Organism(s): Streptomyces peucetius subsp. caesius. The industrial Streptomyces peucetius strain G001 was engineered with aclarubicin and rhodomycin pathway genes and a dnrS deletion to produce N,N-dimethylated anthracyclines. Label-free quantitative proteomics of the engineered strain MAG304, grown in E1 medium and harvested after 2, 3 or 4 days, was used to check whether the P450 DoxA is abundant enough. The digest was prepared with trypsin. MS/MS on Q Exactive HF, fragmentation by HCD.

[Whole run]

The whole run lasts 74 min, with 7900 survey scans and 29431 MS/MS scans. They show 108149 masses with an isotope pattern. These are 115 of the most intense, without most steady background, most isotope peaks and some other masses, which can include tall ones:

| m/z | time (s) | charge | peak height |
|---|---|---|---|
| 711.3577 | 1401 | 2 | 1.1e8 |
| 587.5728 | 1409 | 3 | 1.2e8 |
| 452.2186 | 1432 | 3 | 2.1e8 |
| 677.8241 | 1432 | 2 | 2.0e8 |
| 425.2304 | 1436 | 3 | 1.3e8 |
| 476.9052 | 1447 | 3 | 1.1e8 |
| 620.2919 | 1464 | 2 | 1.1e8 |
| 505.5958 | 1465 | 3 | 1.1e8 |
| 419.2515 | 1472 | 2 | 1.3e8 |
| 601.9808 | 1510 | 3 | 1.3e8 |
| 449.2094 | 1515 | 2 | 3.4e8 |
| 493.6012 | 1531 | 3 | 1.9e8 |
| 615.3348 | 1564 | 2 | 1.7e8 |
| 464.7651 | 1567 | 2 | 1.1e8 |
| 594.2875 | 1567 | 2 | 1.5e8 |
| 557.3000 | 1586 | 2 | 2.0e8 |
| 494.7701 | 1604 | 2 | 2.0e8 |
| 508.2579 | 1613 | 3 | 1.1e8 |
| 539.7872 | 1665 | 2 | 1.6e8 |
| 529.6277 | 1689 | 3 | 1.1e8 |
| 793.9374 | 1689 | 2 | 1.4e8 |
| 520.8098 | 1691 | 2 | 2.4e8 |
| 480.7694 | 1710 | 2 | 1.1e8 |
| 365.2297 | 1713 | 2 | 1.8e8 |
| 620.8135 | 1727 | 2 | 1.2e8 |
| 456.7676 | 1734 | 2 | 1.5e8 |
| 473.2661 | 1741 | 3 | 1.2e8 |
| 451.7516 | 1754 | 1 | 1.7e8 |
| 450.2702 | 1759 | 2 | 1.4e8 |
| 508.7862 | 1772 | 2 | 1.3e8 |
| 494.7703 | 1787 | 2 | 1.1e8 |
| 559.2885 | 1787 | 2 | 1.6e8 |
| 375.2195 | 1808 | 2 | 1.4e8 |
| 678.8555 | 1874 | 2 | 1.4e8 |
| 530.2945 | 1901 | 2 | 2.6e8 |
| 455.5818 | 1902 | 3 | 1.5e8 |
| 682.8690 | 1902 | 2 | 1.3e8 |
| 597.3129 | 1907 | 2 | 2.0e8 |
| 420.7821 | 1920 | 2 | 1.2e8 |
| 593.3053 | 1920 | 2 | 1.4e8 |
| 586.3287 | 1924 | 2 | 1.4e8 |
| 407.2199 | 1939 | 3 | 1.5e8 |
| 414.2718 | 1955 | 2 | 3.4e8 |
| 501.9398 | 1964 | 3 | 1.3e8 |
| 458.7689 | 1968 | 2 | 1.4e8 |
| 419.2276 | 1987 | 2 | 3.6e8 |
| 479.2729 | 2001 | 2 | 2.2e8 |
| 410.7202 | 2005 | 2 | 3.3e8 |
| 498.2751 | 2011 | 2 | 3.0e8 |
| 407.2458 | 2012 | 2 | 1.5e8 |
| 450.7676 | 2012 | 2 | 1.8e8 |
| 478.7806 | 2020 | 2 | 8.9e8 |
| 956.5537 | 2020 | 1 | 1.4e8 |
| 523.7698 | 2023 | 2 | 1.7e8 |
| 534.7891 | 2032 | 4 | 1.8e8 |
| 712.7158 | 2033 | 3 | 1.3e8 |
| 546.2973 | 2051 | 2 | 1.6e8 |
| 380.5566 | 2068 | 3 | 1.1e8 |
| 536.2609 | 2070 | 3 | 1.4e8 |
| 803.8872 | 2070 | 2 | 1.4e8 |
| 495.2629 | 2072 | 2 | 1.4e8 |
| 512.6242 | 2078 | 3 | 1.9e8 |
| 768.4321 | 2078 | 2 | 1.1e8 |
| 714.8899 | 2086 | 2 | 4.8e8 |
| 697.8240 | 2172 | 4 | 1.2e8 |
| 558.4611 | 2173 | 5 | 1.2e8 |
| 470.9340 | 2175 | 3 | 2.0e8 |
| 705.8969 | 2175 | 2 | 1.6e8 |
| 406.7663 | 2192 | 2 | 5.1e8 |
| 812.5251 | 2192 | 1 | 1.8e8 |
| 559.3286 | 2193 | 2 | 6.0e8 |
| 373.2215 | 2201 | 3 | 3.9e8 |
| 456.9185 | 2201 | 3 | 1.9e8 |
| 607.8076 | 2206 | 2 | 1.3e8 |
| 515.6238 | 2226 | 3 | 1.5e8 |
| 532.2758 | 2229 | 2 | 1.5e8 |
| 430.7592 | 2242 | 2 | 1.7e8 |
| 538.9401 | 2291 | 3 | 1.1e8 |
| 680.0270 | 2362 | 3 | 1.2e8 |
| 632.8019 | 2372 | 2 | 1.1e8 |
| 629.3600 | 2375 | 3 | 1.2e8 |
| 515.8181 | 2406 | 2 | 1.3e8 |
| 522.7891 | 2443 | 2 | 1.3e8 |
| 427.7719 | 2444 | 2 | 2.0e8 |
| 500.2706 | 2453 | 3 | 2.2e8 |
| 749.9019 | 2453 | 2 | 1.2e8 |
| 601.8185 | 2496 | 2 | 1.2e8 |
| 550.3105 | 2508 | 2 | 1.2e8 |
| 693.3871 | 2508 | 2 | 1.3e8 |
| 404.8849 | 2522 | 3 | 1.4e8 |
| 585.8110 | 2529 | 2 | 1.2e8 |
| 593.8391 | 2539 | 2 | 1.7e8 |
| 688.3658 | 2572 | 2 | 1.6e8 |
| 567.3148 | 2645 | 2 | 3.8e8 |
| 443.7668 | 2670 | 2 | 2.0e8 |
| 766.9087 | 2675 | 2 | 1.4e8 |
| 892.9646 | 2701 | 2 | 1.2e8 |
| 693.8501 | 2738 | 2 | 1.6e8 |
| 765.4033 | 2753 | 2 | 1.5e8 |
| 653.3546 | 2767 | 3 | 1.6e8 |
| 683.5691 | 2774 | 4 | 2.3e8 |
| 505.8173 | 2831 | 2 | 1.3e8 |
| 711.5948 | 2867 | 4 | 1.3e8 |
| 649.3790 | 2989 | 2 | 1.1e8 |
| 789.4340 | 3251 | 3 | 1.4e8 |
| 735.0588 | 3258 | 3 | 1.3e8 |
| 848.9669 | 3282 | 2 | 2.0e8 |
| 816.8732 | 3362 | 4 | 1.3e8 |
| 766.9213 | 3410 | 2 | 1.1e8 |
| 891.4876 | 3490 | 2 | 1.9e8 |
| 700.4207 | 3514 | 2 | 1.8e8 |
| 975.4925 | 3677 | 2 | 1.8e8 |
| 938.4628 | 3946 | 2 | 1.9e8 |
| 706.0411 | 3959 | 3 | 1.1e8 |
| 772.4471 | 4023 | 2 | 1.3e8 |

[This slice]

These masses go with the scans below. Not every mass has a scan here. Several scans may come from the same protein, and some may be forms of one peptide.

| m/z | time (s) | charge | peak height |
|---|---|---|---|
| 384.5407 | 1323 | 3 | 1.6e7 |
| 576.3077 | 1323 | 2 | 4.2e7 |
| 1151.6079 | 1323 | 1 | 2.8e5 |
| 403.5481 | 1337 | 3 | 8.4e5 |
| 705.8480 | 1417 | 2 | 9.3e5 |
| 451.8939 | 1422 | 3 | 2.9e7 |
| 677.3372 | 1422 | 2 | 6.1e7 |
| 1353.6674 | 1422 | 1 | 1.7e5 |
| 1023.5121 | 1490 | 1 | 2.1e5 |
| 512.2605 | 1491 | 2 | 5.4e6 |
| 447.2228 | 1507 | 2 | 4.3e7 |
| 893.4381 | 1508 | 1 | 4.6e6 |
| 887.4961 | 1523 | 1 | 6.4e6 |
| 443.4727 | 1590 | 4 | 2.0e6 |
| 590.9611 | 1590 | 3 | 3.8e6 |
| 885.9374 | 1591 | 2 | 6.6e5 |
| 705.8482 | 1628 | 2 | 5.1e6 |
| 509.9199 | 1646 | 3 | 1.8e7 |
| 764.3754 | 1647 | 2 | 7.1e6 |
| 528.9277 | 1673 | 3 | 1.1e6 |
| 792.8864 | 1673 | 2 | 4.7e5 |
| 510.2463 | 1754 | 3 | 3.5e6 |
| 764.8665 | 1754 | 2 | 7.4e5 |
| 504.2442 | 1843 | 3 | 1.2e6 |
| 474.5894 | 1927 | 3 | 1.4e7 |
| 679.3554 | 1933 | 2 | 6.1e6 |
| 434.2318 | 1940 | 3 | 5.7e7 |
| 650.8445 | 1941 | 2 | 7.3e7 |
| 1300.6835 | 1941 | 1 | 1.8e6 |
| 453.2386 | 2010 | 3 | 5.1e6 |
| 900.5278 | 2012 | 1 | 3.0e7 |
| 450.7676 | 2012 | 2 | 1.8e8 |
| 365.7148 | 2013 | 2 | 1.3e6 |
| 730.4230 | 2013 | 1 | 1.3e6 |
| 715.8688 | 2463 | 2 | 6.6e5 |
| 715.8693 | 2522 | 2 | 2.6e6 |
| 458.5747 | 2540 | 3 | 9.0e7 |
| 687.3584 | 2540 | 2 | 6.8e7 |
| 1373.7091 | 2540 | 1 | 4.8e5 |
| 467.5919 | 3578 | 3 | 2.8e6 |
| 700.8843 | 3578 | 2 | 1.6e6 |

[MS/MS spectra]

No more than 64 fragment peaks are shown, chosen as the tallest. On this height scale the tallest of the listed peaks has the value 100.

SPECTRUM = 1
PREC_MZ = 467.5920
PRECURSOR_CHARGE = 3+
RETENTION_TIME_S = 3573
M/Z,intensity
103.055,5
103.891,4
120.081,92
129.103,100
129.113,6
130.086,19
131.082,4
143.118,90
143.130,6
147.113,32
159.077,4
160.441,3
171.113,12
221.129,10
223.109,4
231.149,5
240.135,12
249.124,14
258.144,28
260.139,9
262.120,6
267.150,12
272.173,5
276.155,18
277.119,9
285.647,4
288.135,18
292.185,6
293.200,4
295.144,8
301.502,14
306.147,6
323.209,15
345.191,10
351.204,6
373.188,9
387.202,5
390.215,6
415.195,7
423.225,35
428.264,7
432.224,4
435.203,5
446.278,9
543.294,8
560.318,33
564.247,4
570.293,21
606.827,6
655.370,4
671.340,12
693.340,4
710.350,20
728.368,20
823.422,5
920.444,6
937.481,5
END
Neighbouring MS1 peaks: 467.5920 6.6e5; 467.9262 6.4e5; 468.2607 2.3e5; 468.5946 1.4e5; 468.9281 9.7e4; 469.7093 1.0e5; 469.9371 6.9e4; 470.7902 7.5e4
Rank 1: GIKFNLGTFFEK
ID confidence: secure
Protein: Dihydrolipoyl dehydrogenase (lpdA, A0ABY6I409)
Marked peaks:
* 147.113 = y1
* 276.155 = y2
* 423.225 = y3
* 570.293 = y4
* 285.647 = y4++
* 671.340 = y5
* 728.368 = y6
* 171.113 = b2
* 446.278 = b4
* 560.318 = b5
* 129.103 = y1-H2O
* 130.086 = y1-NH3
* 258.144 = y2-H2O
* 710.350 = y6-H2O
* 937.481 = y8-H2O
* 606.827 = y10-H2O++
* 428.264 = b4-H2O
* 543.294 = b5-NH3
* 143.118 = a2
* 131.082 = int GT-CO
* 159.077 = int GT
* 221.129 = int TF-CO
* 249.124 = int TF
* 262.120 = int FN
* 267.150 = int FF-CO
* 277.119 = int FE
* 288.135 = int GTF-H2O
* 295.144 = int FF
* 306.147 = int GTF
* 390.215 = int KFN
* 432.224 = int FNLG
* 120.081 = imm(F)

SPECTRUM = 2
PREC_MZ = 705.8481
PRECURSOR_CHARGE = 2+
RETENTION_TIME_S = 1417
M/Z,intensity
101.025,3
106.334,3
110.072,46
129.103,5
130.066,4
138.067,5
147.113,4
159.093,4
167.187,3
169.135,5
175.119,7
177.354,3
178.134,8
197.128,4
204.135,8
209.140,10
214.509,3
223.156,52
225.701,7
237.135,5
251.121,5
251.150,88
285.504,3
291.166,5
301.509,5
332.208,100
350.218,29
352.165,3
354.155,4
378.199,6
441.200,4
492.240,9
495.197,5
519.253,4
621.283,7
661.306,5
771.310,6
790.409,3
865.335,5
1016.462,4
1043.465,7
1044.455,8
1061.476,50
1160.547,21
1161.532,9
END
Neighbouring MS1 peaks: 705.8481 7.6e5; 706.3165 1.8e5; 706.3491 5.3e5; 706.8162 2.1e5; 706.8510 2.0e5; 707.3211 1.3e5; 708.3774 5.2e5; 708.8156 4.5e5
Rank 1: no confident match

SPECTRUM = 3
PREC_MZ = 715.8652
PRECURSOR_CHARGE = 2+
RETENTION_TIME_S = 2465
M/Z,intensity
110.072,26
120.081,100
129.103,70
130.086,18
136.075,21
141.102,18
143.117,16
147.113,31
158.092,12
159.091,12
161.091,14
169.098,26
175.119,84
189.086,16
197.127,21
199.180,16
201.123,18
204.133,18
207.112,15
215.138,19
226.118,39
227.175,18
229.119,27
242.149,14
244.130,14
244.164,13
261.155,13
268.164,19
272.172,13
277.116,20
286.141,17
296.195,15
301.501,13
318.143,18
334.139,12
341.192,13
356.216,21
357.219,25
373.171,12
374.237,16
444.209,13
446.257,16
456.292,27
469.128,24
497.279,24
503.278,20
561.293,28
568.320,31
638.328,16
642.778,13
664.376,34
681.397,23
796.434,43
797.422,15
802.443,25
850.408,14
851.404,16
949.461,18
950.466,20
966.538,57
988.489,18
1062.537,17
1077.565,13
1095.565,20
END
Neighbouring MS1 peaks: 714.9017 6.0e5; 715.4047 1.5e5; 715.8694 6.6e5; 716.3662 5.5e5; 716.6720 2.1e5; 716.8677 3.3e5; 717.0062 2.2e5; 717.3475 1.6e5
Rank 1: TSFEGIDIAGVH[Carbamidomethyl]K
ID confidence: uncertain
Protein: Dihydrolipoyl dehydrogenase (lpdA, A0ABY6I409), if the peptide is right
Marked peaks:
* 147.113 = y1
* 341.192 = y2
* 497.279 = y4
* 568.320 = y5
* 681.397 = y6
* 796.434 = y7
* 966.538 = y9
* 1095.565 = y10
* 189.086 = b2
* 129.103 = y1-H2O
* 130.086 = y1-NH3
* 664.376 = y6-NH3
* 446.257 = y8-H2O++
* 1077.565 = y10-H2O
* 318.143 = b3-H2O
* 161.091 = a2
* 242.149 = int IAG
* 286.141 = int GID
* 334.139 = int FEG
* 110.072 = imm(H)
* 120.081 = imm(F)

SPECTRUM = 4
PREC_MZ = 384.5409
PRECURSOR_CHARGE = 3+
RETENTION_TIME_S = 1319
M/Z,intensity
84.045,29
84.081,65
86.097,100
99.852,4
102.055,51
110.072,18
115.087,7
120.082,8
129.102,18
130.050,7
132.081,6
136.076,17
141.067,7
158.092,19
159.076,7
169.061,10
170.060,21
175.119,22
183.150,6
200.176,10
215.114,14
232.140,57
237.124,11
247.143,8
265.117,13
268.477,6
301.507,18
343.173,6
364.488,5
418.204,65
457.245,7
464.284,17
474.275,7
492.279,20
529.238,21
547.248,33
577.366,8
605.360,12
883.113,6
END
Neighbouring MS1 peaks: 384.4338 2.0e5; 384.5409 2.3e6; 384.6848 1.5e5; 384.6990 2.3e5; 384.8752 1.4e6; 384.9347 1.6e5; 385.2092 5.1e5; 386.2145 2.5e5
Rank 1: KVTYIEGEGR
ID confidence: secure
Protein: Dihydrolipoyl dehydrogenase (lpdA, A0ABY6I409)
Marked peaks:
* 175.119 = y1
* 232.140 = y2
* 418.204 = y4
* 547.248 = y5
* 492.279 = b4
* 605.360 = b5
* 158.092 = y1-NH3
* 215.114 = y2-NH3
* 343.173 = y3-H2O
* 529.238 = y5-H2O
* 474.275 = b4-H2O
* 200.176 = a2
* 464.284 = a4
* 577.366 = a5
* 237.124 = int TY-CO
* 265.117 = int TY
* 84.045 = imm(E-H2O)
* 84.081 = imm(K-NH3)
* 86.097 = imm(L/I)
* 102.055 = imm(E)
* 136.076 = imm(Y)

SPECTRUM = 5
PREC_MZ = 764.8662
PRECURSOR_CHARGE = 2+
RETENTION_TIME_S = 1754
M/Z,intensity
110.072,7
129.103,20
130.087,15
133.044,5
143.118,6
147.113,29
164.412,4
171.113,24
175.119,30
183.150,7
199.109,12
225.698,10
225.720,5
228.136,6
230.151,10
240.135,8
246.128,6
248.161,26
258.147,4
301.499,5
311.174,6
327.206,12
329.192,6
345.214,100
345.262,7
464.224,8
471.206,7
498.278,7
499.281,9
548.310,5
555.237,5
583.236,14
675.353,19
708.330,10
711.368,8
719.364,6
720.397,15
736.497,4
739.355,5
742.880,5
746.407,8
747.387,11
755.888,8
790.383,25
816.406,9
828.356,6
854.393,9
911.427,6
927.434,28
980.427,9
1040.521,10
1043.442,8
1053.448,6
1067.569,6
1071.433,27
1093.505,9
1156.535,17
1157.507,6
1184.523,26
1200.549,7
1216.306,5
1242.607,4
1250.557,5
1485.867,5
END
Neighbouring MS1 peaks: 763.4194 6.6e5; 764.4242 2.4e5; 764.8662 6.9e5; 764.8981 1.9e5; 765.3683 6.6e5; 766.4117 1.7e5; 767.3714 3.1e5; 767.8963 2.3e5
Rank 1: LGGTC[Carbamidomethyl]LHN[Deamidated]GC[Carbamidomethyl]IPTK
ID confidence: secure
Protein: Dihydrolipoyl dehydrogenase (lpdA, A0ABY6I409)
Marked peaks:
* 147.113 = y1
* 248.161 = y2
* 345.214 = y3
* 675.353 = y6
* 790.383 = y7
* 927.434 = y8
* 464.224 = y8++
* 1040.521 = y9
* 1200.549 = y10
* 708.330 = y13++
* 171.113 = b2
* 228.136 = b3
* 739.355 = b7
* 854.393 = b8
* 1071.433 = b10
* 1184.523 = b11
* 129.103 = y1-H2O
* 130.087 = y1-NH3
* 230.151 = y2-H2O
* 327.206 = y3-H2O
* 311.174 = b4-H2O
* 471.206 = b5-H2O
* 143.118 = a2
* 711.368 = a7
* 1043.442 = a10
* 199.109 = int PT
* 110.072 = imm(H)
* 133.044 = imm(C(cam))

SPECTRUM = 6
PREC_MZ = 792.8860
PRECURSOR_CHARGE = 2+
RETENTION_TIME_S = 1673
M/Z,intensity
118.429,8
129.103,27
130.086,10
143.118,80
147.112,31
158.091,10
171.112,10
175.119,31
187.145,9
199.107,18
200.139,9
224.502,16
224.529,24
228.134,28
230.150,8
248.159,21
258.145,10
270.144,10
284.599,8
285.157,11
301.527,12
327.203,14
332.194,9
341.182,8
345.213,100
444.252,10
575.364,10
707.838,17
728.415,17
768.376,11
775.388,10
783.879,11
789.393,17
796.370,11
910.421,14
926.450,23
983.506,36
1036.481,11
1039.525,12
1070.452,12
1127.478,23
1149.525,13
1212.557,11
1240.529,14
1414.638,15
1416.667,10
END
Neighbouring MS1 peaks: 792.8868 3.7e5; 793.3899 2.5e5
Compared with scan 5, the neutral mass is about 56.04 Da heavier. The peaks in common include that scan's y1, y2 and y3. Shifted by that mass: scan 5's b8 to 910.421, b10 to 1127.478.
Rank 1: [Carbamidomethyl]-LGGTC[Carbamidomethyl]LHNGC[Carbamidomethyl]IPTK
ID confidence: probable
Protein: Dihydrolipoyl dehydrogenase (lpdA, A0ABY6I409)
Marked peaks:
* 147.112 = y1
* 248.159 = y2
* 345.213 = y3
* 789.393 = y7
* 926.450 = y8
* 1039.525 = y9
* 1414.638 = y13
* 707.838 = y13++
* 171.112 = b1
* 228.134 = b2
* 285.157 = b3
* 796.370 = b7
* 910.421 = b8
* 1127.478 = b10
* 129.103 = y1-H2O
* 130.086 = y1-NH3
* 230.150 = y2-H2O
* 327.203 = y3-H2O
* 143.118 = a1
* 200.139 = a2
* 768.376 = a7
* 783.879 = prec-H2O++
* 199.107 = int PT

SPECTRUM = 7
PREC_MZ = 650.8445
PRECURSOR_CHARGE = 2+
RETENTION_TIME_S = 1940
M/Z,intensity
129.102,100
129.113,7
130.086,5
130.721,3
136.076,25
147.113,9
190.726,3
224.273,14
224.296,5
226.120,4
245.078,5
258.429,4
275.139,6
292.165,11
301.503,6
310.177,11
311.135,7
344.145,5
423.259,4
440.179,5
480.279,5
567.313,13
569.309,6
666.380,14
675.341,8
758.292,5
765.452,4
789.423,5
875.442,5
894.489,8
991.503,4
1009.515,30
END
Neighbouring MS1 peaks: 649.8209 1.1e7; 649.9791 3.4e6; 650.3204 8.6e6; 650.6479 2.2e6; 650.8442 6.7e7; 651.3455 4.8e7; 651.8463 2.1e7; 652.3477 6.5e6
Rank 1: YKDEVVSGLYK
ID confidence: secure
Protein: Dihydrolipoyl dehydrogenase (lpdA, A0ABY6I409)
Marked peaks:
* 147.113 = y1
* 310.177 = y2
* 423.259 = y3
* 480.279 = y4
* 567.313 = y5
* 666.380 = y6
* 765.452 = y7
* 894.489 = y8
* 1009.515 = y9
* 569.309 = y10++
* 292.165 = b2
* 991.503 = b9
* 129.102 = y1-H2O
* 130.086 = y1-NH3
* 275.139 = b2-NH3
* 245.078 = int DE
* 344.145 = int DEV
* 136.076 = imm(Y)

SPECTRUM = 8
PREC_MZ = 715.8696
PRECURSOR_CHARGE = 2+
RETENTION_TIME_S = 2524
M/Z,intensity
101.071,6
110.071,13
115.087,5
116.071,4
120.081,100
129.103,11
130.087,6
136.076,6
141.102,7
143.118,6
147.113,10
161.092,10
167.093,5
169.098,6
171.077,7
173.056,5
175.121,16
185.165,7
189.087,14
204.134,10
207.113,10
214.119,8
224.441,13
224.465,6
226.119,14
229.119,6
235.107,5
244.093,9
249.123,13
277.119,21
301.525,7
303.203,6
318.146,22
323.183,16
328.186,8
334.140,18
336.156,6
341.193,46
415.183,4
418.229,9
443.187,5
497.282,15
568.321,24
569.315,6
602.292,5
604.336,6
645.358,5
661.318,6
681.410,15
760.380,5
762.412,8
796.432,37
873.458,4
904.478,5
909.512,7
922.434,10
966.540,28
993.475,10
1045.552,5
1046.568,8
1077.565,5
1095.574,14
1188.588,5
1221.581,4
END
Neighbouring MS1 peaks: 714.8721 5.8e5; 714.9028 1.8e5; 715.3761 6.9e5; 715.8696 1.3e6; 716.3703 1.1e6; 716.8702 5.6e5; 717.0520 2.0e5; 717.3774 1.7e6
Rank 1: TSFEGIDIAGVH[Carbamidomethyl]K
ID confidence: favoured
Protein: Dihydrolipoyl dehydrogenase (lpdA, A0ABY6I409), if the peptide is right
Marked peaks:
* 147.113 = y1
* 341.193 = y2
* 497.282 = y4
* 568.321 = y5
* 681.410 = y6
* 796.432 = y7
* 909.512 = y8
* 966.540 = y9
* 1095.574 = y10
* 189.087 = b2
* 336.156 = b3
* 129.103 = y1-H2O
* 130.087 = y1-NH3
* 323.183 = y2-H2O
* 1077.565 = y10-H2O
* 171.077 = b2-H2O
* 318.146 = b3-H2O
* 161.092 = a2
* 207.113 = int SF-CO
* 229.119 = int ID
* 235.107 = int SF
* 249.123 = int FE-CO
* 277.119 = int FE
* 334.140 = int FEG
* 415.183 = int EGID
* 110.071 = imm(H)
* 120.081 = imm(F)

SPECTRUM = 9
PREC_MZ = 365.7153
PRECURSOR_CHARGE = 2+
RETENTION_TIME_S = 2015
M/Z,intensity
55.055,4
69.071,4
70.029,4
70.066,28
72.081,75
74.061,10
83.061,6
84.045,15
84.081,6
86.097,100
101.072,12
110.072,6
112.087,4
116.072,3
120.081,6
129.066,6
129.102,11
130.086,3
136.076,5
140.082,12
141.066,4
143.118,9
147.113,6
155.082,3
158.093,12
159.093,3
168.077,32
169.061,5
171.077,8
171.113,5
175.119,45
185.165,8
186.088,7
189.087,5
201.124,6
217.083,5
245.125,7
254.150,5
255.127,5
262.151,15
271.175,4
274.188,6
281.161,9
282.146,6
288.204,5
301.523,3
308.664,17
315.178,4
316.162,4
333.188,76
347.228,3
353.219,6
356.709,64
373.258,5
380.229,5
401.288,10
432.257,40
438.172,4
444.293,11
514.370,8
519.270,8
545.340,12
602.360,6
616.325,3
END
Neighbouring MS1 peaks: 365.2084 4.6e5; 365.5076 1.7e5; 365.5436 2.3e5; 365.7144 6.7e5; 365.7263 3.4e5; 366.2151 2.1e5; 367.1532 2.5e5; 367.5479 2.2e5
Rank 1: QGLVASR
ID confidence: secure
Protein: Dihydrolipoyl dehydrogenase (lpdA, A0ABY6I409)
Marked peaks:
* 175.119 = y1
* 262.151 = y2
* 333.188 = y3
* 432.257 = y4
* 545.340 = y5
* 602.360 = y6
* 186.088 = b2
* 245.125 = y2-NH3
* 315.178 = y3-H2O
* 316.162 = y3-NH3
* 168.077 = b2-H2O
* 169.061 = b2-NH3
* 281.161 = b3-H2O
* 282.146 = b3-NH3
* 380.229 = b4-H2O
* 101.072 = a1
* 158.093 = a2
* 271.175 = a3
* 356.709 = prec-H2O++
* 143.118 = int GL-CO
* 171.113 = int GL
* 72.081 = imm(V)
* 84.045 = imm(Q-NH3)
* 86.097 = imm(L/I)
* 112.087 = imm(R-NH3)

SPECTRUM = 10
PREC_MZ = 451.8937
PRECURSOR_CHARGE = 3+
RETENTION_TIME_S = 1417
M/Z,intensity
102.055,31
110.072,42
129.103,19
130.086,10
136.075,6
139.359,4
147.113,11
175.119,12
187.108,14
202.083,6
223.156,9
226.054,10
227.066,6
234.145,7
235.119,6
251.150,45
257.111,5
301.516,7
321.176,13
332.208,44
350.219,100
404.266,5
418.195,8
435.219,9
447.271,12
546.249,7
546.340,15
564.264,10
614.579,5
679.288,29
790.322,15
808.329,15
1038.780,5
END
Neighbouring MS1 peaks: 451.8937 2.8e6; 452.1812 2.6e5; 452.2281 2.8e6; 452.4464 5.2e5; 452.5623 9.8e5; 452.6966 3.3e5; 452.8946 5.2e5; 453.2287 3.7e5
Rank 1: HLVPVEDENSSK
ID confidence: secure
Protein: Dihydrolipoyl dehydrogenase (lpdA, A0ABY6I409)
Marked peaks:
* 147.113 = y1
* 234.145 = y2
* 321.176 = y3
* 435.219 = y4
* 564.264 = y5
* 679.288 = y6
* 808.329 = y7
* 251.150 = b2
* 350.219 = b3
* 447.271 = b4
* 546.340 = b5
* 129.103 = y1-H2O
* 130.086 = y1-NH3
* 418.195 = y4-NH3
* 546.249 = y5-H2O
* 790.322 = y7-H2O
* 332.208 = b3-H2O
* 223.156 = a2
* 202.083 = int NS
* 102.055 = imm(E)
* 110.072 = imm(H)

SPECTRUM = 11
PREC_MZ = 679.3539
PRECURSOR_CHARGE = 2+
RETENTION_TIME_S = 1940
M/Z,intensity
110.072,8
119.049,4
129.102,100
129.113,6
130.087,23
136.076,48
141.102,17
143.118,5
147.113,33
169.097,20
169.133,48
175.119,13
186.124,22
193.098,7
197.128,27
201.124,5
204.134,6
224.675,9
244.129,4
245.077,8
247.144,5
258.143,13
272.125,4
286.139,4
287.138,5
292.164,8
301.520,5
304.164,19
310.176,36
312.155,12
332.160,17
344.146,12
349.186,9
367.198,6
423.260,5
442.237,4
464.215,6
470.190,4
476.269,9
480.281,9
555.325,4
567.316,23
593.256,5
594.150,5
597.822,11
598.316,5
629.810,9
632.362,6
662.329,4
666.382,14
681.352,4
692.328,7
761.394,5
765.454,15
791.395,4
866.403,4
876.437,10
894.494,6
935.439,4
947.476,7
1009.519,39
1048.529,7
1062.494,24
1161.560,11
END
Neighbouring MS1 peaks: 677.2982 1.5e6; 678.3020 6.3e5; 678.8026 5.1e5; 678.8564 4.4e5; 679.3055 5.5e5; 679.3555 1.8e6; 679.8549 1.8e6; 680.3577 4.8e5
Compared with scan 7, the neutral mass is about 57.02 Da heavier. Shared peaks include scan 7's y2, y3, y4, y5, y6, y7, y8 and y9. Shifted by that mass, divided by the ion's charge: that scan's b2 to 349.186, b9 to 1048.529, y10++ to 597.822.
Rank 1: YK[Carbamidomethyl]DEVVSGLYK
ID confidence: favoured
Runners-up: [Carbamidomethyl]-YKDEVVSGLYK, outside chance
Too few site-determining ions to place the modification firmly.
Protein: Dihydrolipoyl dehydrogenase (lpdA, A0ABY6I409), if the peptide is right
Marked peaks for the leading candidate:
* 147.113 = y1
* 310.176 = y2
* 423.260 = y3
* 480.281 = y4
* 567.316 = y5
* 666.382 = y6
* 765.454 = y7
* 894.494 = y8
* 1009.519 = y9
* 597.822 = y10++
* 349.186 = b2
* 464.215 = b3
* 593.256 = b4
* 692.328 = b5
* 791.395 = b6
* 935.439 = b8
* 1048.529 = b9
* 129.102 = y1-H2O
* 130.087 = y1-NH3
* 292.164 = y2-H2O
* 332.160 = b2-NH3
* 244.129 = int VSG
* 258.143 = int SGL
* 344.146 = int DEV
* 136.076 = imm(Y)

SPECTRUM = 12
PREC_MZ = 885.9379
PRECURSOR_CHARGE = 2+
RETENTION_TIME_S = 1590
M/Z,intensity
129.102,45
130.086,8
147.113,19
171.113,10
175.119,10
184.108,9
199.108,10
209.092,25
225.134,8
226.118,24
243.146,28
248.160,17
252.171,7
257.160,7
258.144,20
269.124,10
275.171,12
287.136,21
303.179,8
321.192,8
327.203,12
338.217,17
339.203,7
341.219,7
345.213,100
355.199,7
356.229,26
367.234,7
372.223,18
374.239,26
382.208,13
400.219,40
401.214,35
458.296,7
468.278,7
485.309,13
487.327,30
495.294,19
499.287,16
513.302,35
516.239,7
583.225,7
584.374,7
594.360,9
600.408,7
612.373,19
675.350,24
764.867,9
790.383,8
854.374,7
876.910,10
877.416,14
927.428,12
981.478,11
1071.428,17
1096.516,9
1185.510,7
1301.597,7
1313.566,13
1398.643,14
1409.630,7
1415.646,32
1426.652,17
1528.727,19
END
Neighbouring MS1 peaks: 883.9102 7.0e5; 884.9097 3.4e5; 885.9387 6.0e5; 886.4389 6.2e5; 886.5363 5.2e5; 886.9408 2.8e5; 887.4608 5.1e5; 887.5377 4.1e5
Compared with scan 5, this peptide measures about 242.14 Da heavier. Recurring here: scan 5's y1, y2, y3, y6, y7 and y8. Shifted by that mass: scan 5's b8 to 1096.516 (b10 here), b10 to 1313.566 (b12 here), b11 to 1426.652 (b13 here).
Rank 1: NKLGGTC[Carbamidomethyl]LHN[Deamidated]GC[Carbamidomethyl]IPTK
ID confidence: secure
Protein: Dihydrolipoyl dehydrogenase (lpdA, A0ABY6I409)
Marked peaks:
* 147.113 = y1
* 248.160 = y2
* 345.213 = y3
* 458.296 = y4
* 675.350 = y6
* 790.383 = y7
* 927.428 = y8
* 1301.597 = y11
* 1415.646 = y13
* 1528.727 = y14
* 764.867 = y14++
* 243.146 = b2
* 356.229 = b3
* 1096.516 = b10
* 1313.566 = b12
* 1426.652 = b13
* 129.102 = y1-H2O
* 130.086 = y1-NH3
* 327.203 = y3-H2O
* 225.134 = b2-H2O
* 226.118 = b2-NH3
* 338.217 = b3-H2O
* 339.203 = b3-NH3
* 1409.630 = b13-NH3
* 877.416 = prec-NH3++
* 171.113 = int LG
* 199.108 = int PT

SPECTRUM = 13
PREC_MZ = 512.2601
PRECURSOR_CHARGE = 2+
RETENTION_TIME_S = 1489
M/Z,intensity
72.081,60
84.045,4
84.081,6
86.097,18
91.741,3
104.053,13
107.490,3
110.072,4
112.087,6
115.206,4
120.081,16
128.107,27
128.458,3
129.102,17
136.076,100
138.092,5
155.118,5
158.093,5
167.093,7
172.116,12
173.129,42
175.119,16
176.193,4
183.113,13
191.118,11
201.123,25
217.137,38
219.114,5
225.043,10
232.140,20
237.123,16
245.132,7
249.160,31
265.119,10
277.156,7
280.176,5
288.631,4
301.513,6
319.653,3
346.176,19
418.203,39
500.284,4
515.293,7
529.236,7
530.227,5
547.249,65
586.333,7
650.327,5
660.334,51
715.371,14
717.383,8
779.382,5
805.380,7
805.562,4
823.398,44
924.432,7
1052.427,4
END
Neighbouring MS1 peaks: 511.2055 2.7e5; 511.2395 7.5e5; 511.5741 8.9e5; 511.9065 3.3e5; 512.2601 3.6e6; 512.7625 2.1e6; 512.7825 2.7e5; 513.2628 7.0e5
Against scan 4, this peptide measures about 128.10 Da lighter. Recurring here: that scan's y1, y2, y4 and y5.
Rank 1: VTYIEGEGR
ID confidence: secure
Protein: Dihydrolipoyl dehydrogenase (lpdA, A0ABY6I409)
Marked peaks:
* 175.119 = y1
* 232.140 = y2
* 418.203 = y4
* 547.249 = y5
* 660.334 = y6
* 823.398 = y7
* 924.432 = y8
* 201.123 = b2
* 158.093 = y1-NH3
* 529.236 = y5-H2O
* 530.227 = y5-NH3
* 265.119 = y5-H2O++
* 805.380 = y7-H2O
* 183.113 = b2-H2O
* 346.176 = b3-H2O
* 173.129 = a2
* 249.160 = int YI-CO
* 277.156 = int YI
* 72.081 = imm(V)
* 84.045 = imm(E-H2O)
* 86.097 = imm(L/I)
* 112.087 = imm(R-NH3)
* 136.076 = imm(Y)

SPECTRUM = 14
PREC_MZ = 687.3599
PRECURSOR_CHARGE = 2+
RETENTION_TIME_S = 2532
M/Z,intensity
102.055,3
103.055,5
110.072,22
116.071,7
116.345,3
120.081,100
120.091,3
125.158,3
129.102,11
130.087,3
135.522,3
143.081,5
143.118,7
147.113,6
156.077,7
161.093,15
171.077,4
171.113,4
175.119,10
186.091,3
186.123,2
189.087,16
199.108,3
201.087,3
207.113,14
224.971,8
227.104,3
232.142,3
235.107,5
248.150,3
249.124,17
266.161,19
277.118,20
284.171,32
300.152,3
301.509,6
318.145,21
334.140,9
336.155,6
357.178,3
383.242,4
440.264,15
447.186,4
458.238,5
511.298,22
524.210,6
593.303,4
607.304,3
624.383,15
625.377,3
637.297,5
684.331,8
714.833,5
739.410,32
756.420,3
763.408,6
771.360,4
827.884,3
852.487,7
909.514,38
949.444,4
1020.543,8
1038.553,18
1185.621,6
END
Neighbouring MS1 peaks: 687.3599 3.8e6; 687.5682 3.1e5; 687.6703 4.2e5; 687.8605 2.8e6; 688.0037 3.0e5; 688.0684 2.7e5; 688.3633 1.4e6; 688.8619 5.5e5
Rank 1: TSFEGIDIAGVHK
ID confidence: secure
Protein: Dihydrolipoyl dehydrogenase (lpdA, A0ABY6I409)
Marked peaks:
* 147.113 = y1
* 284.171 = y2
* 383.242 = y3
* 440.264 = y4
* 511.298 = y5
* 624.383 = y6
* 739.410 = y7
* 852.487 = y8
* 909.514 = y9
* 1038.553 = y10
* 1185.621 = y11
* 189.087 = b2
* 336.155 = b3
* 129.102 = y1-H2O
* 130.087 = y1-NH3
* 266.161 = y2-H2O
* 1020.543 = y10-H2O
* 171.077 = b2-H2O
* 318.145 = b3-H2O
* 447.186 = b4-H2O
* 161.093 = a2
* 143.118 = int GI-CO
* 171.113 = int GI
* 207.113 = int SF-CO
* 235.107 = int SF
* 249.124 = int FE-CO
* 277.118 = int FE
* 300.152 = int EGI
* 334.140 = int FEG
* 357.178 = int DIAG
* 102.055 = imm(E)
* 110.072 = imm(H)
* 120.081 = imm(F)

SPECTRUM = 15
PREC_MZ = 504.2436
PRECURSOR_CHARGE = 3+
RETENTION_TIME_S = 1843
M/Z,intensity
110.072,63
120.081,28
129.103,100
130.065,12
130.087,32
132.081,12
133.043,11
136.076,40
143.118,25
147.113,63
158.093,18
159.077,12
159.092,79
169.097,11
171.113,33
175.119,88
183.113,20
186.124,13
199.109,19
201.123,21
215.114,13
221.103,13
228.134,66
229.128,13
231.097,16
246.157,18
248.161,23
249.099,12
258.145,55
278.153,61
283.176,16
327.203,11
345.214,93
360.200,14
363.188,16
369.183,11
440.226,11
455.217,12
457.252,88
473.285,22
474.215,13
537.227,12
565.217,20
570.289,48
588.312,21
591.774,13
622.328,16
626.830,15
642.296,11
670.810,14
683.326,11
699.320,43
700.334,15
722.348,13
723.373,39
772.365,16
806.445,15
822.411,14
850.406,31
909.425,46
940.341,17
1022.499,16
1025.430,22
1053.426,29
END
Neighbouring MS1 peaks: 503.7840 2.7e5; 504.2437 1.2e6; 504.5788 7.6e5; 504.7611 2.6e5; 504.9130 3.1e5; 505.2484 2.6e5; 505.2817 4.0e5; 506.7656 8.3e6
Relative to scan 6, the neutral mass is about 74.05 Da lighter. Shared peaks include that scan's y1, y2 and y3. Shifted by that mass, divided by the ion's charge: that scan's b10 to 1053.426, y13++ to 670.810 (y12++ here).
Rank 1: LGGTC[Carbamidomethyl]LHN[Ammonia-loss]GC[Carbamidomethyl]IPTK
ID confidence: favoured
Protein: Dihydrolipoyl dehydrogenase (lpdA, A0ABY6I409), if the peptide is right
Marked peaks:
* 147.113 = y1
* 248.161 = y2
* 345.214 = y3
* 772.365 = y7
* 909.425 = y8
* 455.217 = y8++
* 591.774 = y10++
* 642.296 = y11++
* 670.810 = y12++
* 699.320 = y13++
* 171.113 = b2
* 228.134 = b3
* 1053.426 = b10
* 129.103 = y1-H2O
* 130.087 = y1-NH3
* 327.203 = y3-H2O
* 143.118 = a2
* 1025.430 = a10
* 110.072 = imm(H)
* 133.043 = imm(C(cam))

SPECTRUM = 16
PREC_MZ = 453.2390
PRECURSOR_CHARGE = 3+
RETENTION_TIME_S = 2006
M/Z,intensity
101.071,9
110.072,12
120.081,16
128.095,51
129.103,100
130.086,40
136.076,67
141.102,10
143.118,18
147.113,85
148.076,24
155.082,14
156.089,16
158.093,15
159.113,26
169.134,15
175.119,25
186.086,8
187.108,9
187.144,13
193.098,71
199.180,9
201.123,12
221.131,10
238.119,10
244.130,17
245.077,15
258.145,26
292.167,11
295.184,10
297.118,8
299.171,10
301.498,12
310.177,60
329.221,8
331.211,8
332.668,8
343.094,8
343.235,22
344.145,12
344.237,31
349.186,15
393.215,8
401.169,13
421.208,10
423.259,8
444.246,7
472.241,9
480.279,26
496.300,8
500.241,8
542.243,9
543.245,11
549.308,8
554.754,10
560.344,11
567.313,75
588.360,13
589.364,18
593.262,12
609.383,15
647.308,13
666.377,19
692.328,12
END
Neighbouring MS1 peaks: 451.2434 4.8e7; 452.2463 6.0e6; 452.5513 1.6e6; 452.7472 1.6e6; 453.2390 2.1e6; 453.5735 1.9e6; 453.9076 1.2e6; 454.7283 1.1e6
Relative to scan 7, this peptide measures about 57.02 Da heavier. Recurring here: scan 7's y1, y2, y3, y4, y5 and y6. Shifted by that mass: scan 7's b2 to 349.186.
Rank 1: [Carbamidomethyl]-YKDEVVSGLYK
ID confidence: uncertain
Runners-up: YK[Carbamidomethyl]DEVVSGLYK, outside chance
Too few site-determining ions to place the modification firmly.
Protein: Dihydrolipoyl dehydrogenase (lpdA, A0ABY6I409), if the peptide is right
Marked peaks for the leading candidate:
* 147.113 = y1
* 310.177 = y2
* 423.259 = y3
* 480.279 = y4
* 567.313 = y5
* 666.377 = y6
* 349.186 = b2
* 593.262 = b4
* 692.328 = b5
* 129.103 = y1-H2O
* 130.086 = y1-NH3
* 292.167 = y2-H2O
* 549.308 = y5-H2O
* 193.098 = a1
* 244.130 = int VSG
* 258.145 = int SGL
* 344.145 = int DEV
* 421.208 = int SGLY
* 472.241 = int KDEV
* 136.076 = imm(Y)

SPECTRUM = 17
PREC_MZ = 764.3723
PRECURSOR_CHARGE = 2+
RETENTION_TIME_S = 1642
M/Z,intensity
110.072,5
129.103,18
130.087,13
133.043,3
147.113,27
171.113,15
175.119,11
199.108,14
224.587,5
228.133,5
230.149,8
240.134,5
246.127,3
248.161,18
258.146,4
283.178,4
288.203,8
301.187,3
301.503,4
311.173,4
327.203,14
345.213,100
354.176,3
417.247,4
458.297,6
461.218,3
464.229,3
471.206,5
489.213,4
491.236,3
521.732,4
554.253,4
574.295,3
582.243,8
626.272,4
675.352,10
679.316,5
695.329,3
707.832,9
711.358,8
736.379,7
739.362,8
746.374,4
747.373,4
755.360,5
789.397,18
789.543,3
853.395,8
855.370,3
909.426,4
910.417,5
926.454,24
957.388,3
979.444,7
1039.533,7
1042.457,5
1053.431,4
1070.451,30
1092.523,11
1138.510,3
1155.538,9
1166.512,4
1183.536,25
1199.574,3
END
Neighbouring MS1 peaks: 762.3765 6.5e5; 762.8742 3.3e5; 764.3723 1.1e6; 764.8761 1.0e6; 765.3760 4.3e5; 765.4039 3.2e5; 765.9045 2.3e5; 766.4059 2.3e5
Relative to scan 6, this peptide measures about 57.03 Da lighter. The peaks in common include that scan's y1, y2, y3, y7, y8, y9 and y13++. Shifted by that mass: scan 6's b2 to 171.113, b3 to 228.133, b8 to 853.395, b10 to 1070.451.
Rank 1: LGGTC[Carbamidomethyl]LHNGC[Carbamidomethyl]IPTK
ID confidence: secure
Protein: Dihydrolipoyl dehydrogenase (lpdA, A0ABY6I409)
Marked peaks:
* 147.113 = y1
* 248.161 = y2
* 345.213 = y3
* 458.297 = y4
* 675.352 = y6
* 789.397 = y7
* 926.454 = y8
* 1039.533 = y9
* 1199.574 = y10
* 679.316 = y12++
* 707.832 = y13++
* 171.113 = b2
* 228.133 = b3
* 489.213 = b5
* 739.362 = b7
* 853.395 = b8
* 910.417 = b9
* 1070.451 = b10
* 1183.536 = b11
* 129.103 = y1-H2O
* 130.087 = y1-NH3
* 230.149 = y2-H2O
* 327.203 = y3-H2O
* 909.426 = y8-NH3
* 311.173 = b4-H2O
* 471.206 = b5-H2O
* 1053.431 = b10-NH3
* 1166.512 = b11-NH3
* 461.218 = a5
* 711.358 = a7
* 1042.457 = a10
* 1155.538 = a11
* 755.360 = prec-H2O++
* 199.108 = int PT
* 110.072 = imm(H)
* 133.043 = imm(C(cam))

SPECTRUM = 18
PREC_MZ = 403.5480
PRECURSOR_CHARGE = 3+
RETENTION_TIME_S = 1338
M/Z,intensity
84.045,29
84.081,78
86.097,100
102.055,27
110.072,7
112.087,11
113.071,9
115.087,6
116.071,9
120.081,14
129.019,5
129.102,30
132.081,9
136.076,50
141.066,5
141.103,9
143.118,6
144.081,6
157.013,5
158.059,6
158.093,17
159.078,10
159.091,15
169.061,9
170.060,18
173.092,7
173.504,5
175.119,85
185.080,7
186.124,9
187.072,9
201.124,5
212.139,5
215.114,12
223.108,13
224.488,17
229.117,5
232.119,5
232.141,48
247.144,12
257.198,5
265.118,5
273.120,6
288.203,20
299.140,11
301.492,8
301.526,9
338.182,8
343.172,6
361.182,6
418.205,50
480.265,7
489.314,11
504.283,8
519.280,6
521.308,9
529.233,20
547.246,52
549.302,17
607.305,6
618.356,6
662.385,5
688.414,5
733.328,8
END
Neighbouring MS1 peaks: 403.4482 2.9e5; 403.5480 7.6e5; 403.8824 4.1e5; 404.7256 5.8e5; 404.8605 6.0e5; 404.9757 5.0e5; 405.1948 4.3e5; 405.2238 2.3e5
Rank 1: [Carbamidomethyl]-KVTYIEGEGR
ID confidence: uncertain
Runners-up: K[Carbamidomethyl]VTYIEGEGR, outside chance
Too few site-determining ions to place the modification firmly.
Protein: Dihydrolipoyl dehydrogenase (lpdA, A0ABY6I409), if the peptide is right
Marked peaks for the leading candidate:
* 175.119 = y1
* 232.141 = y2
* 361.182 = y3
* 418.205 = y4
* 547.246 = y5
* 186.124 = b1
* 549.302 = b4
* 662.385 = b5
* 158.093 = y1-NH3
* 215.114 = y2-NH3
* 343.172 = y3-H2O
* 529.233 = y5-H2O
* 265.118 = y5-H2O++
* 257.198 = a2
* 521.308 = a4
* 159.078 = int EG-CO
* 169.061 = int EG-H2O
* 187.072 = int EG
* 201.124 = int VT
* 84.045 = imm(E-H2O)
* 84.081 = imm(K-NH3)
* 86.097 = imm(L/I)
* 102.055 = imm(E)
* 112.087 = imm(R-NH3)
* 136.076 = imm(Y)

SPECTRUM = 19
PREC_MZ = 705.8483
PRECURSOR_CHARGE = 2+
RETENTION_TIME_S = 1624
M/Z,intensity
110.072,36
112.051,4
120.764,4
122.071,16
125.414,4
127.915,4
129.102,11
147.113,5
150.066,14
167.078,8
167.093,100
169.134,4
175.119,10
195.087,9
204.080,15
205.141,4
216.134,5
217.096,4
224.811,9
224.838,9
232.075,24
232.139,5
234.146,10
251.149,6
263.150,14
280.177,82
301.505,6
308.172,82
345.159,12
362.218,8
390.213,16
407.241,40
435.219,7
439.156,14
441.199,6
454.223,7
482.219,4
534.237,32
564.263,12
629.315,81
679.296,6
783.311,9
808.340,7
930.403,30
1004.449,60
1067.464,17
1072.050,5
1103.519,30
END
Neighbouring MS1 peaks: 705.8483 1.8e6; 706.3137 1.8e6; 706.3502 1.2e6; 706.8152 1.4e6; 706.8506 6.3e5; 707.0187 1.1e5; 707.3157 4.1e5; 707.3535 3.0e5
Relative to scan 10, the neutral mass is about 57.02 Da heavier. Shared peaks include scan 10's y1, y2, y4, y5, y6 and y7. Shifted by that mass: scan 10's b2 to 308.172, b3 to 407.241.
Rank 1: [Carbamidomethyl]-HLVPVEDENSSK
ID confidence: favoured
Runners-up: H[Carbamidomethyl]LVPVEDENSSK, outside chance
Too few site-determining ions to place the modification firmly.
Protein: Dihydrolipoyl dehydrogenase (lpdA, A0ABY6I409)
Marked peaks for the leading candidate:
* 147.113 = y1
* 234.146 = y2
* 435.219 = y4
* 564.263 = y5
* 679.296 = y6
* 808.340 = y7
* 1004.449 = y9
* 1103.519 = y10
* 195.087 = b1
* 308.172 = b2
* 407.241 = b3
* 129.102 = y1-H2O
* 216.134 = y2-H2O
* 167.093 = a1
* 280.177 = a2
* 441.199 = int PVED
* 110.072 = imm(H)

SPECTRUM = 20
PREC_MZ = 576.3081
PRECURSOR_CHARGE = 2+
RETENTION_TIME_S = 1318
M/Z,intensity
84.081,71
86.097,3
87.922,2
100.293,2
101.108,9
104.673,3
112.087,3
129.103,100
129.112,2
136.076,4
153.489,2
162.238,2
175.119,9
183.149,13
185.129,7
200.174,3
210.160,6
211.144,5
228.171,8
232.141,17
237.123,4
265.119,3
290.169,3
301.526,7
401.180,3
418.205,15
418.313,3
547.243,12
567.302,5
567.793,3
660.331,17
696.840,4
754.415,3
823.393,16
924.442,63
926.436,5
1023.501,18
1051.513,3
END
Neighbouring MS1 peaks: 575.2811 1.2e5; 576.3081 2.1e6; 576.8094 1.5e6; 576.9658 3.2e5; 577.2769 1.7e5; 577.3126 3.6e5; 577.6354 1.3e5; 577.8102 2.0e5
The same neutral mass as scan 4, in a different charge state and at about the same time. Recurring here: that scan's y1, y2, y4 and y5.
Rank 1: KVTYIEGEGR
ID confidence: secure
Protein: Dihydrolipoyl dehydrogenase (lpdA, A0ABY6I409)
Marked peaks:
* 175.119 = y1
* 232.141 = y2
* 418.205 = y4
* 547.243 = y5
* 660.331 = y6
* 823.393 = y7
* 924.442 = y8
* 1023.501 = y9
* 228.171 = b2
* 401.180 = y4-NH3
* 265.119 = y5-H2O++
* 210.160 = b2-H2O
* 211.144 = b2-NH3
* 101.108 = a1
* 200.174 = a2
* 567.302 = prec-H2O++
* 567.793 = prec-NH3++
* 84.081 = imm(K-NH3)
* 86.097 = imm(L/I)
* 112.087 = imm(R-NH3)
* 129.112 = imm(R)
* 136.076 = imm(Y)

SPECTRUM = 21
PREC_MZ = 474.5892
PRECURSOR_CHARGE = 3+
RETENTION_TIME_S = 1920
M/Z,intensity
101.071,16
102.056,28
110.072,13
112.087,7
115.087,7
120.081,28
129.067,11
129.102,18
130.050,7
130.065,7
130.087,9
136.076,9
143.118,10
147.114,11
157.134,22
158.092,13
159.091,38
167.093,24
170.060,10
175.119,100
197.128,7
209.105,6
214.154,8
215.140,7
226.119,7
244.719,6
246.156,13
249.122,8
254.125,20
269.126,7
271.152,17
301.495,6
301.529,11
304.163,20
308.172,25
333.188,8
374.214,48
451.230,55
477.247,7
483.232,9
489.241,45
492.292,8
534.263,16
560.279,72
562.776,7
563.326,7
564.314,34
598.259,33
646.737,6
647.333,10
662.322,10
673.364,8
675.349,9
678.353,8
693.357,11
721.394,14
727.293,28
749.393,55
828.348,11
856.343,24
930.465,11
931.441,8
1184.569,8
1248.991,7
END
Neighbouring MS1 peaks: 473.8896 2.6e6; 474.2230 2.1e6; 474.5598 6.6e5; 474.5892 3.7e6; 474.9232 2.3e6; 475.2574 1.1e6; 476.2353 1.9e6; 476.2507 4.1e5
Rank 1: [Carbamidomethyl]-ALLHAGEIADQAR
ID confidence: favoured
Runners-up: ALLH[Carbamidomethyl]AGEIADQAR, outside chance
Too few site-determining ions to place the modification firmly.
Protein: Dihydrolipoyl dehydrogenase (lpdA, A0ABY6I409)
Marked peaks for the leading candidate:
* 175.119 = y1
* 246.156 = y2
* 374.214 = y3
* 489.241 = y4
* 560.279 = y5
* 673.364 = y6
* 930.465 = y9
* 534.263 = y10++
* 129.067 = b1
* 492.292 = b4
* 563.326 = b5
* 749.393 = b7
* 158.092 = y1-NH3
* 101.071 = a1
* 214.154 = a2
* 721.394 = a7
* 102.056 = imm(E)
* 110.072 = imm(H)
* 112.087 = imm(R-NH3)

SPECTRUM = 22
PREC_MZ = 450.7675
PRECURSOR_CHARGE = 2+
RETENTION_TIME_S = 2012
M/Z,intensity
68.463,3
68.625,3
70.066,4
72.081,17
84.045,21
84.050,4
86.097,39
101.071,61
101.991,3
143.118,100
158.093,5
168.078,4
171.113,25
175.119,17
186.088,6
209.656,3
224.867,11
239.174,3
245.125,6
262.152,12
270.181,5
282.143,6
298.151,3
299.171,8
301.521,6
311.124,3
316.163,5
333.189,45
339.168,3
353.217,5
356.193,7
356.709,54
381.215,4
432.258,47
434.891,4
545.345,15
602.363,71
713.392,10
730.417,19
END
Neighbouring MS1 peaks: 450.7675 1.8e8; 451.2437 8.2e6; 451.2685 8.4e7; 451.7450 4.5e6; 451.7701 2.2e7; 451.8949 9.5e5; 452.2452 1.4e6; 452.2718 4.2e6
Against scan 9, the neutral mass is about 170.10 Da heavier. The two peak together, so the shorter may have broken off the longer in the ion source. The peaks in common include scan 9's y1, y2, y3, y4, y5 and y6. Moved by the same mass: that scan's b2 to 356.193 (b4 here).
Rank 1: GLQGLVASR
ID confidence: secure
Protein: Dihydrolipoyl dehydrogenase (lpdA, A0ABY6I409)
Marked peaks:
* 175.119 = y1
* 262.152 = y2
* 333.189 = y3
* 432.258 = y4
* 545.345 = y5
* 602.363 = y6
* 730.417 = y7
* 171.113 = b2
* 299.171 = b3
* 356.193 = b4
* 158.093 = y1-NH3
* 245.125 = y2-NH3
* 316.163 = y3-NH3
* 713.392 = y7-NH3
* 356.709 = y7-H2O++
* 282.143 = b3-NH3
* 339.168 = b4-NH3
* 143.118 = a2
* 186.088 = int QG
* 270.181 = int GLV
* 72.081 = imm(V)
* 84.045 = imm(Q-NH3)
* 86.097 = imm(L/I)
* 101.071 = imm(Q)

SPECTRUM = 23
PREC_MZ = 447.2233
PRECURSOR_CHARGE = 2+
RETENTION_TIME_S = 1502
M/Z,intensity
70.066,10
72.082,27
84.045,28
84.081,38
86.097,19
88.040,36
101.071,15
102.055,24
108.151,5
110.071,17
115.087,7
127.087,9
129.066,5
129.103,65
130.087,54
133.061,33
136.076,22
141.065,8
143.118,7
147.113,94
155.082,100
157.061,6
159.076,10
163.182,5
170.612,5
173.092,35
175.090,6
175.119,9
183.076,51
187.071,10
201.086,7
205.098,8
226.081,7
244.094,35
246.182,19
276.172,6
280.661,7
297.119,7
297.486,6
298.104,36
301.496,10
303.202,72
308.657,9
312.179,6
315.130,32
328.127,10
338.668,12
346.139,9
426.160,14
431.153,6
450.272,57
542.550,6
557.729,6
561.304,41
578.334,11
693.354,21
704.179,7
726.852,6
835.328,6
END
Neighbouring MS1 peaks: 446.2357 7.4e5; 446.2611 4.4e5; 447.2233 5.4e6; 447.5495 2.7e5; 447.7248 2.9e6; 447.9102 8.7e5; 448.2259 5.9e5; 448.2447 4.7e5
Rank 1: EADQFGVK
ID confidence: secure
Protein: Dihydrolipoyl dehydrogenase (lpdA, A0ABY6I409)
Marked peaks:
* 147.113 = y1
* 246.182 = y2
* 303.202 = y3
* 450.272 = y4
* 578.334 = y5
* 693.354 = y6
* 201.086 = b2
* 129.103 = y1-H2O
* 130.087 = y1-NH3
* 561.304 = y5-NH3
* 338.668 = y6-NH3++
* 183.076 = b2-H2O
* 298.104 = b3-H2O
* 426.160 = b4-H2O
* 102.055 = a1
* 173.092 = a2
* 159.076 = int AD-CO
* 187.071 = int AD
* 205.098 = int FG
* 244.094 = int DQ
* 315.130 = int ADQ
* 72.082 = imm(V)
* 84.045 = imm(E-H2O)
* 84.081 = imm(K-NH3)
* 88.040 = imm(D)
* 101.071 = imm(Q)

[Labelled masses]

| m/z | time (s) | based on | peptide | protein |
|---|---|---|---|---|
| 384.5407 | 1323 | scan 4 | KVTYIEGEGR | lpdA |
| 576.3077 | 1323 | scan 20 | KVTYIEGEGR | lpdA |
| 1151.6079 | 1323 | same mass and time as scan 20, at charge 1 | KVTYIEGEGR | lpdA |
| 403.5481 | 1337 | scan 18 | [Carbamidomethyl]-KVTYIEGEGR (only a guess) | lpdA, if the peptide is right |
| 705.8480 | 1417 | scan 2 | unknown | - |
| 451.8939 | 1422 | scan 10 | HLVPVEDENSSK | lpdA |
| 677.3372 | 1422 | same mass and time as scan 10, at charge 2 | HLVPVEDENSSK | lpdA |
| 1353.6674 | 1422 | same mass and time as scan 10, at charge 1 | HLVPVEDENSSK | lpdA |
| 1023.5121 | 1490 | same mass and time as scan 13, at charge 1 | VTYIEGEGR | lpdA |
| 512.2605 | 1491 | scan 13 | VTYIEGEGR | lpdA |
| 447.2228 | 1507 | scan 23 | EADQFGVK | lpdA |
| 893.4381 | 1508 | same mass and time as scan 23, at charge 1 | EADQFGVK | lpdA |
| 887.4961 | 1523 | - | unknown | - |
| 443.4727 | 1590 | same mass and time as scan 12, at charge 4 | NKLGGTC[Carbamidomethyl]LHN[Deamidated]GC[Carbamidomethyl]IPTK | lpdA |
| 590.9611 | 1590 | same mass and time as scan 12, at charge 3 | NKLGGTC[Carbamidomethyl]LHN[Deamidated]GC[Carbamidomethyl]IPTK | lpdA |
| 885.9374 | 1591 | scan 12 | NKLGGTC[Carbamidomethyl]LHN[Deamidated]GC[Carbamidomethyl]IPTK | lpdA |
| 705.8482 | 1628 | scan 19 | [Carbamidomethyl]-HLVPVEDENSSK (site uncertain) | lpdA |
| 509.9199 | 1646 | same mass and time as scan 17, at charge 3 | LGGTC[Carbamidomethyl]LHNGC[Carbamidomethyl]IPTK | lpdA |
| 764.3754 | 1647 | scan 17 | LGGTC[Carbamidomethyl]LHNGC[Carbamidomethyl]IPTK | lpdA |
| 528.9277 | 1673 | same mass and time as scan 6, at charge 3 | [Carbamidomethyl]-LGGTC[Carbamidomethyl]LHNGC[Carbamidomethyl]IPTK | lpdA |
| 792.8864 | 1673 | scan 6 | [Carbamidomethyl]-LGGTC[Carbamidomethyl]LHNGC[Carbamidomethyl]IPTK | lpdA |
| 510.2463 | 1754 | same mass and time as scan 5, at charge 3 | LGGTC[Carbamidomethyl]LHN[Deamidated]GC[Carbamidomethyl]IPTK | lpdA |
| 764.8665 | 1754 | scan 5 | LGGTC[Carbamidomethyl]LHN[Deamidated]GC[Carbamidomethyl]IPTK | lpdA |
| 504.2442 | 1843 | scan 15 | LGGTC[Carbamidomethyl]LHN[Ammonia-loss]GC[Carbamidomethyl]IPTK (uncertain) | lpdA, if the peptide is right |
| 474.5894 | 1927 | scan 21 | [Carbamidomethyl]-ALLHAGEIADQAR (site uncertain) | lpdA |
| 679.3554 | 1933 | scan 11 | YK[Carbamidomethyl]DEVVSGLYK (uncertain) | lpdA, if the peptide is right |
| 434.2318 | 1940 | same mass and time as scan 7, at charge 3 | YKDEVVSGLYK | lpdA |
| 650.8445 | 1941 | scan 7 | YKDEVVSGLYK | lpdA |
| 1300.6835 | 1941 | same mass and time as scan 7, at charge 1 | YKDEVVSGLYK | lpdA |
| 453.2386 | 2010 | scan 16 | [Carbamidomethyl]-YKDEVVSGLYK (uncertain) | lpdA, if the peptide is right |
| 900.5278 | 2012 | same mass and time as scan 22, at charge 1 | GLQGLVASR | lpdA |
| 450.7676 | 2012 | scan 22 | GLQGLVASR | lpdA |
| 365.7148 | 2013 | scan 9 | QGLVASR | lpdA |
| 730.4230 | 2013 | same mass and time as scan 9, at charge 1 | QGLVASR | lpdA |
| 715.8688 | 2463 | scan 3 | TSFEGIDIAGVH[Carbamidomethyl]K (only a guess) | lpdA, if the peptide is right |
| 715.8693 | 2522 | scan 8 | TSFEGIDIAGVH[Carbamidomethyl]K (uncertain) | lpdA, if the peptide is right |
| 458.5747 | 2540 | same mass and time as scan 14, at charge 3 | TSFEGIDIAGVHK | lpdA |
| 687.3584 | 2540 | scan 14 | TSFEGIDIAGVHK | lpdA |
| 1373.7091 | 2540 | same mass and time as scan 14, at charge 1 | TSFEGIDIAGVHK | lpdA |
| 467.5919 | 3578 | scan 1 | GIKFNLGTFFEK | lpdA |
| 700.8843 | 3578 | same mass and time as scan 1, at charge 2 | GIKFNLGTFFEK | lpdA |

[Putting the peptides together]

- Scans 1, 4, 5, 6, 7, 9, 10, 12, 13, 14, 17, 19, 20, 21, 22 and 23: 12 peptides of Dihydrolipoyl dehydrogenase (lpdA, A0ABY6I409). These scans cover residues 40-119, 206-217 and 227-238 of its 462 residues. Scans 3, 8, 11, 15, 16 and 18 may belong here too.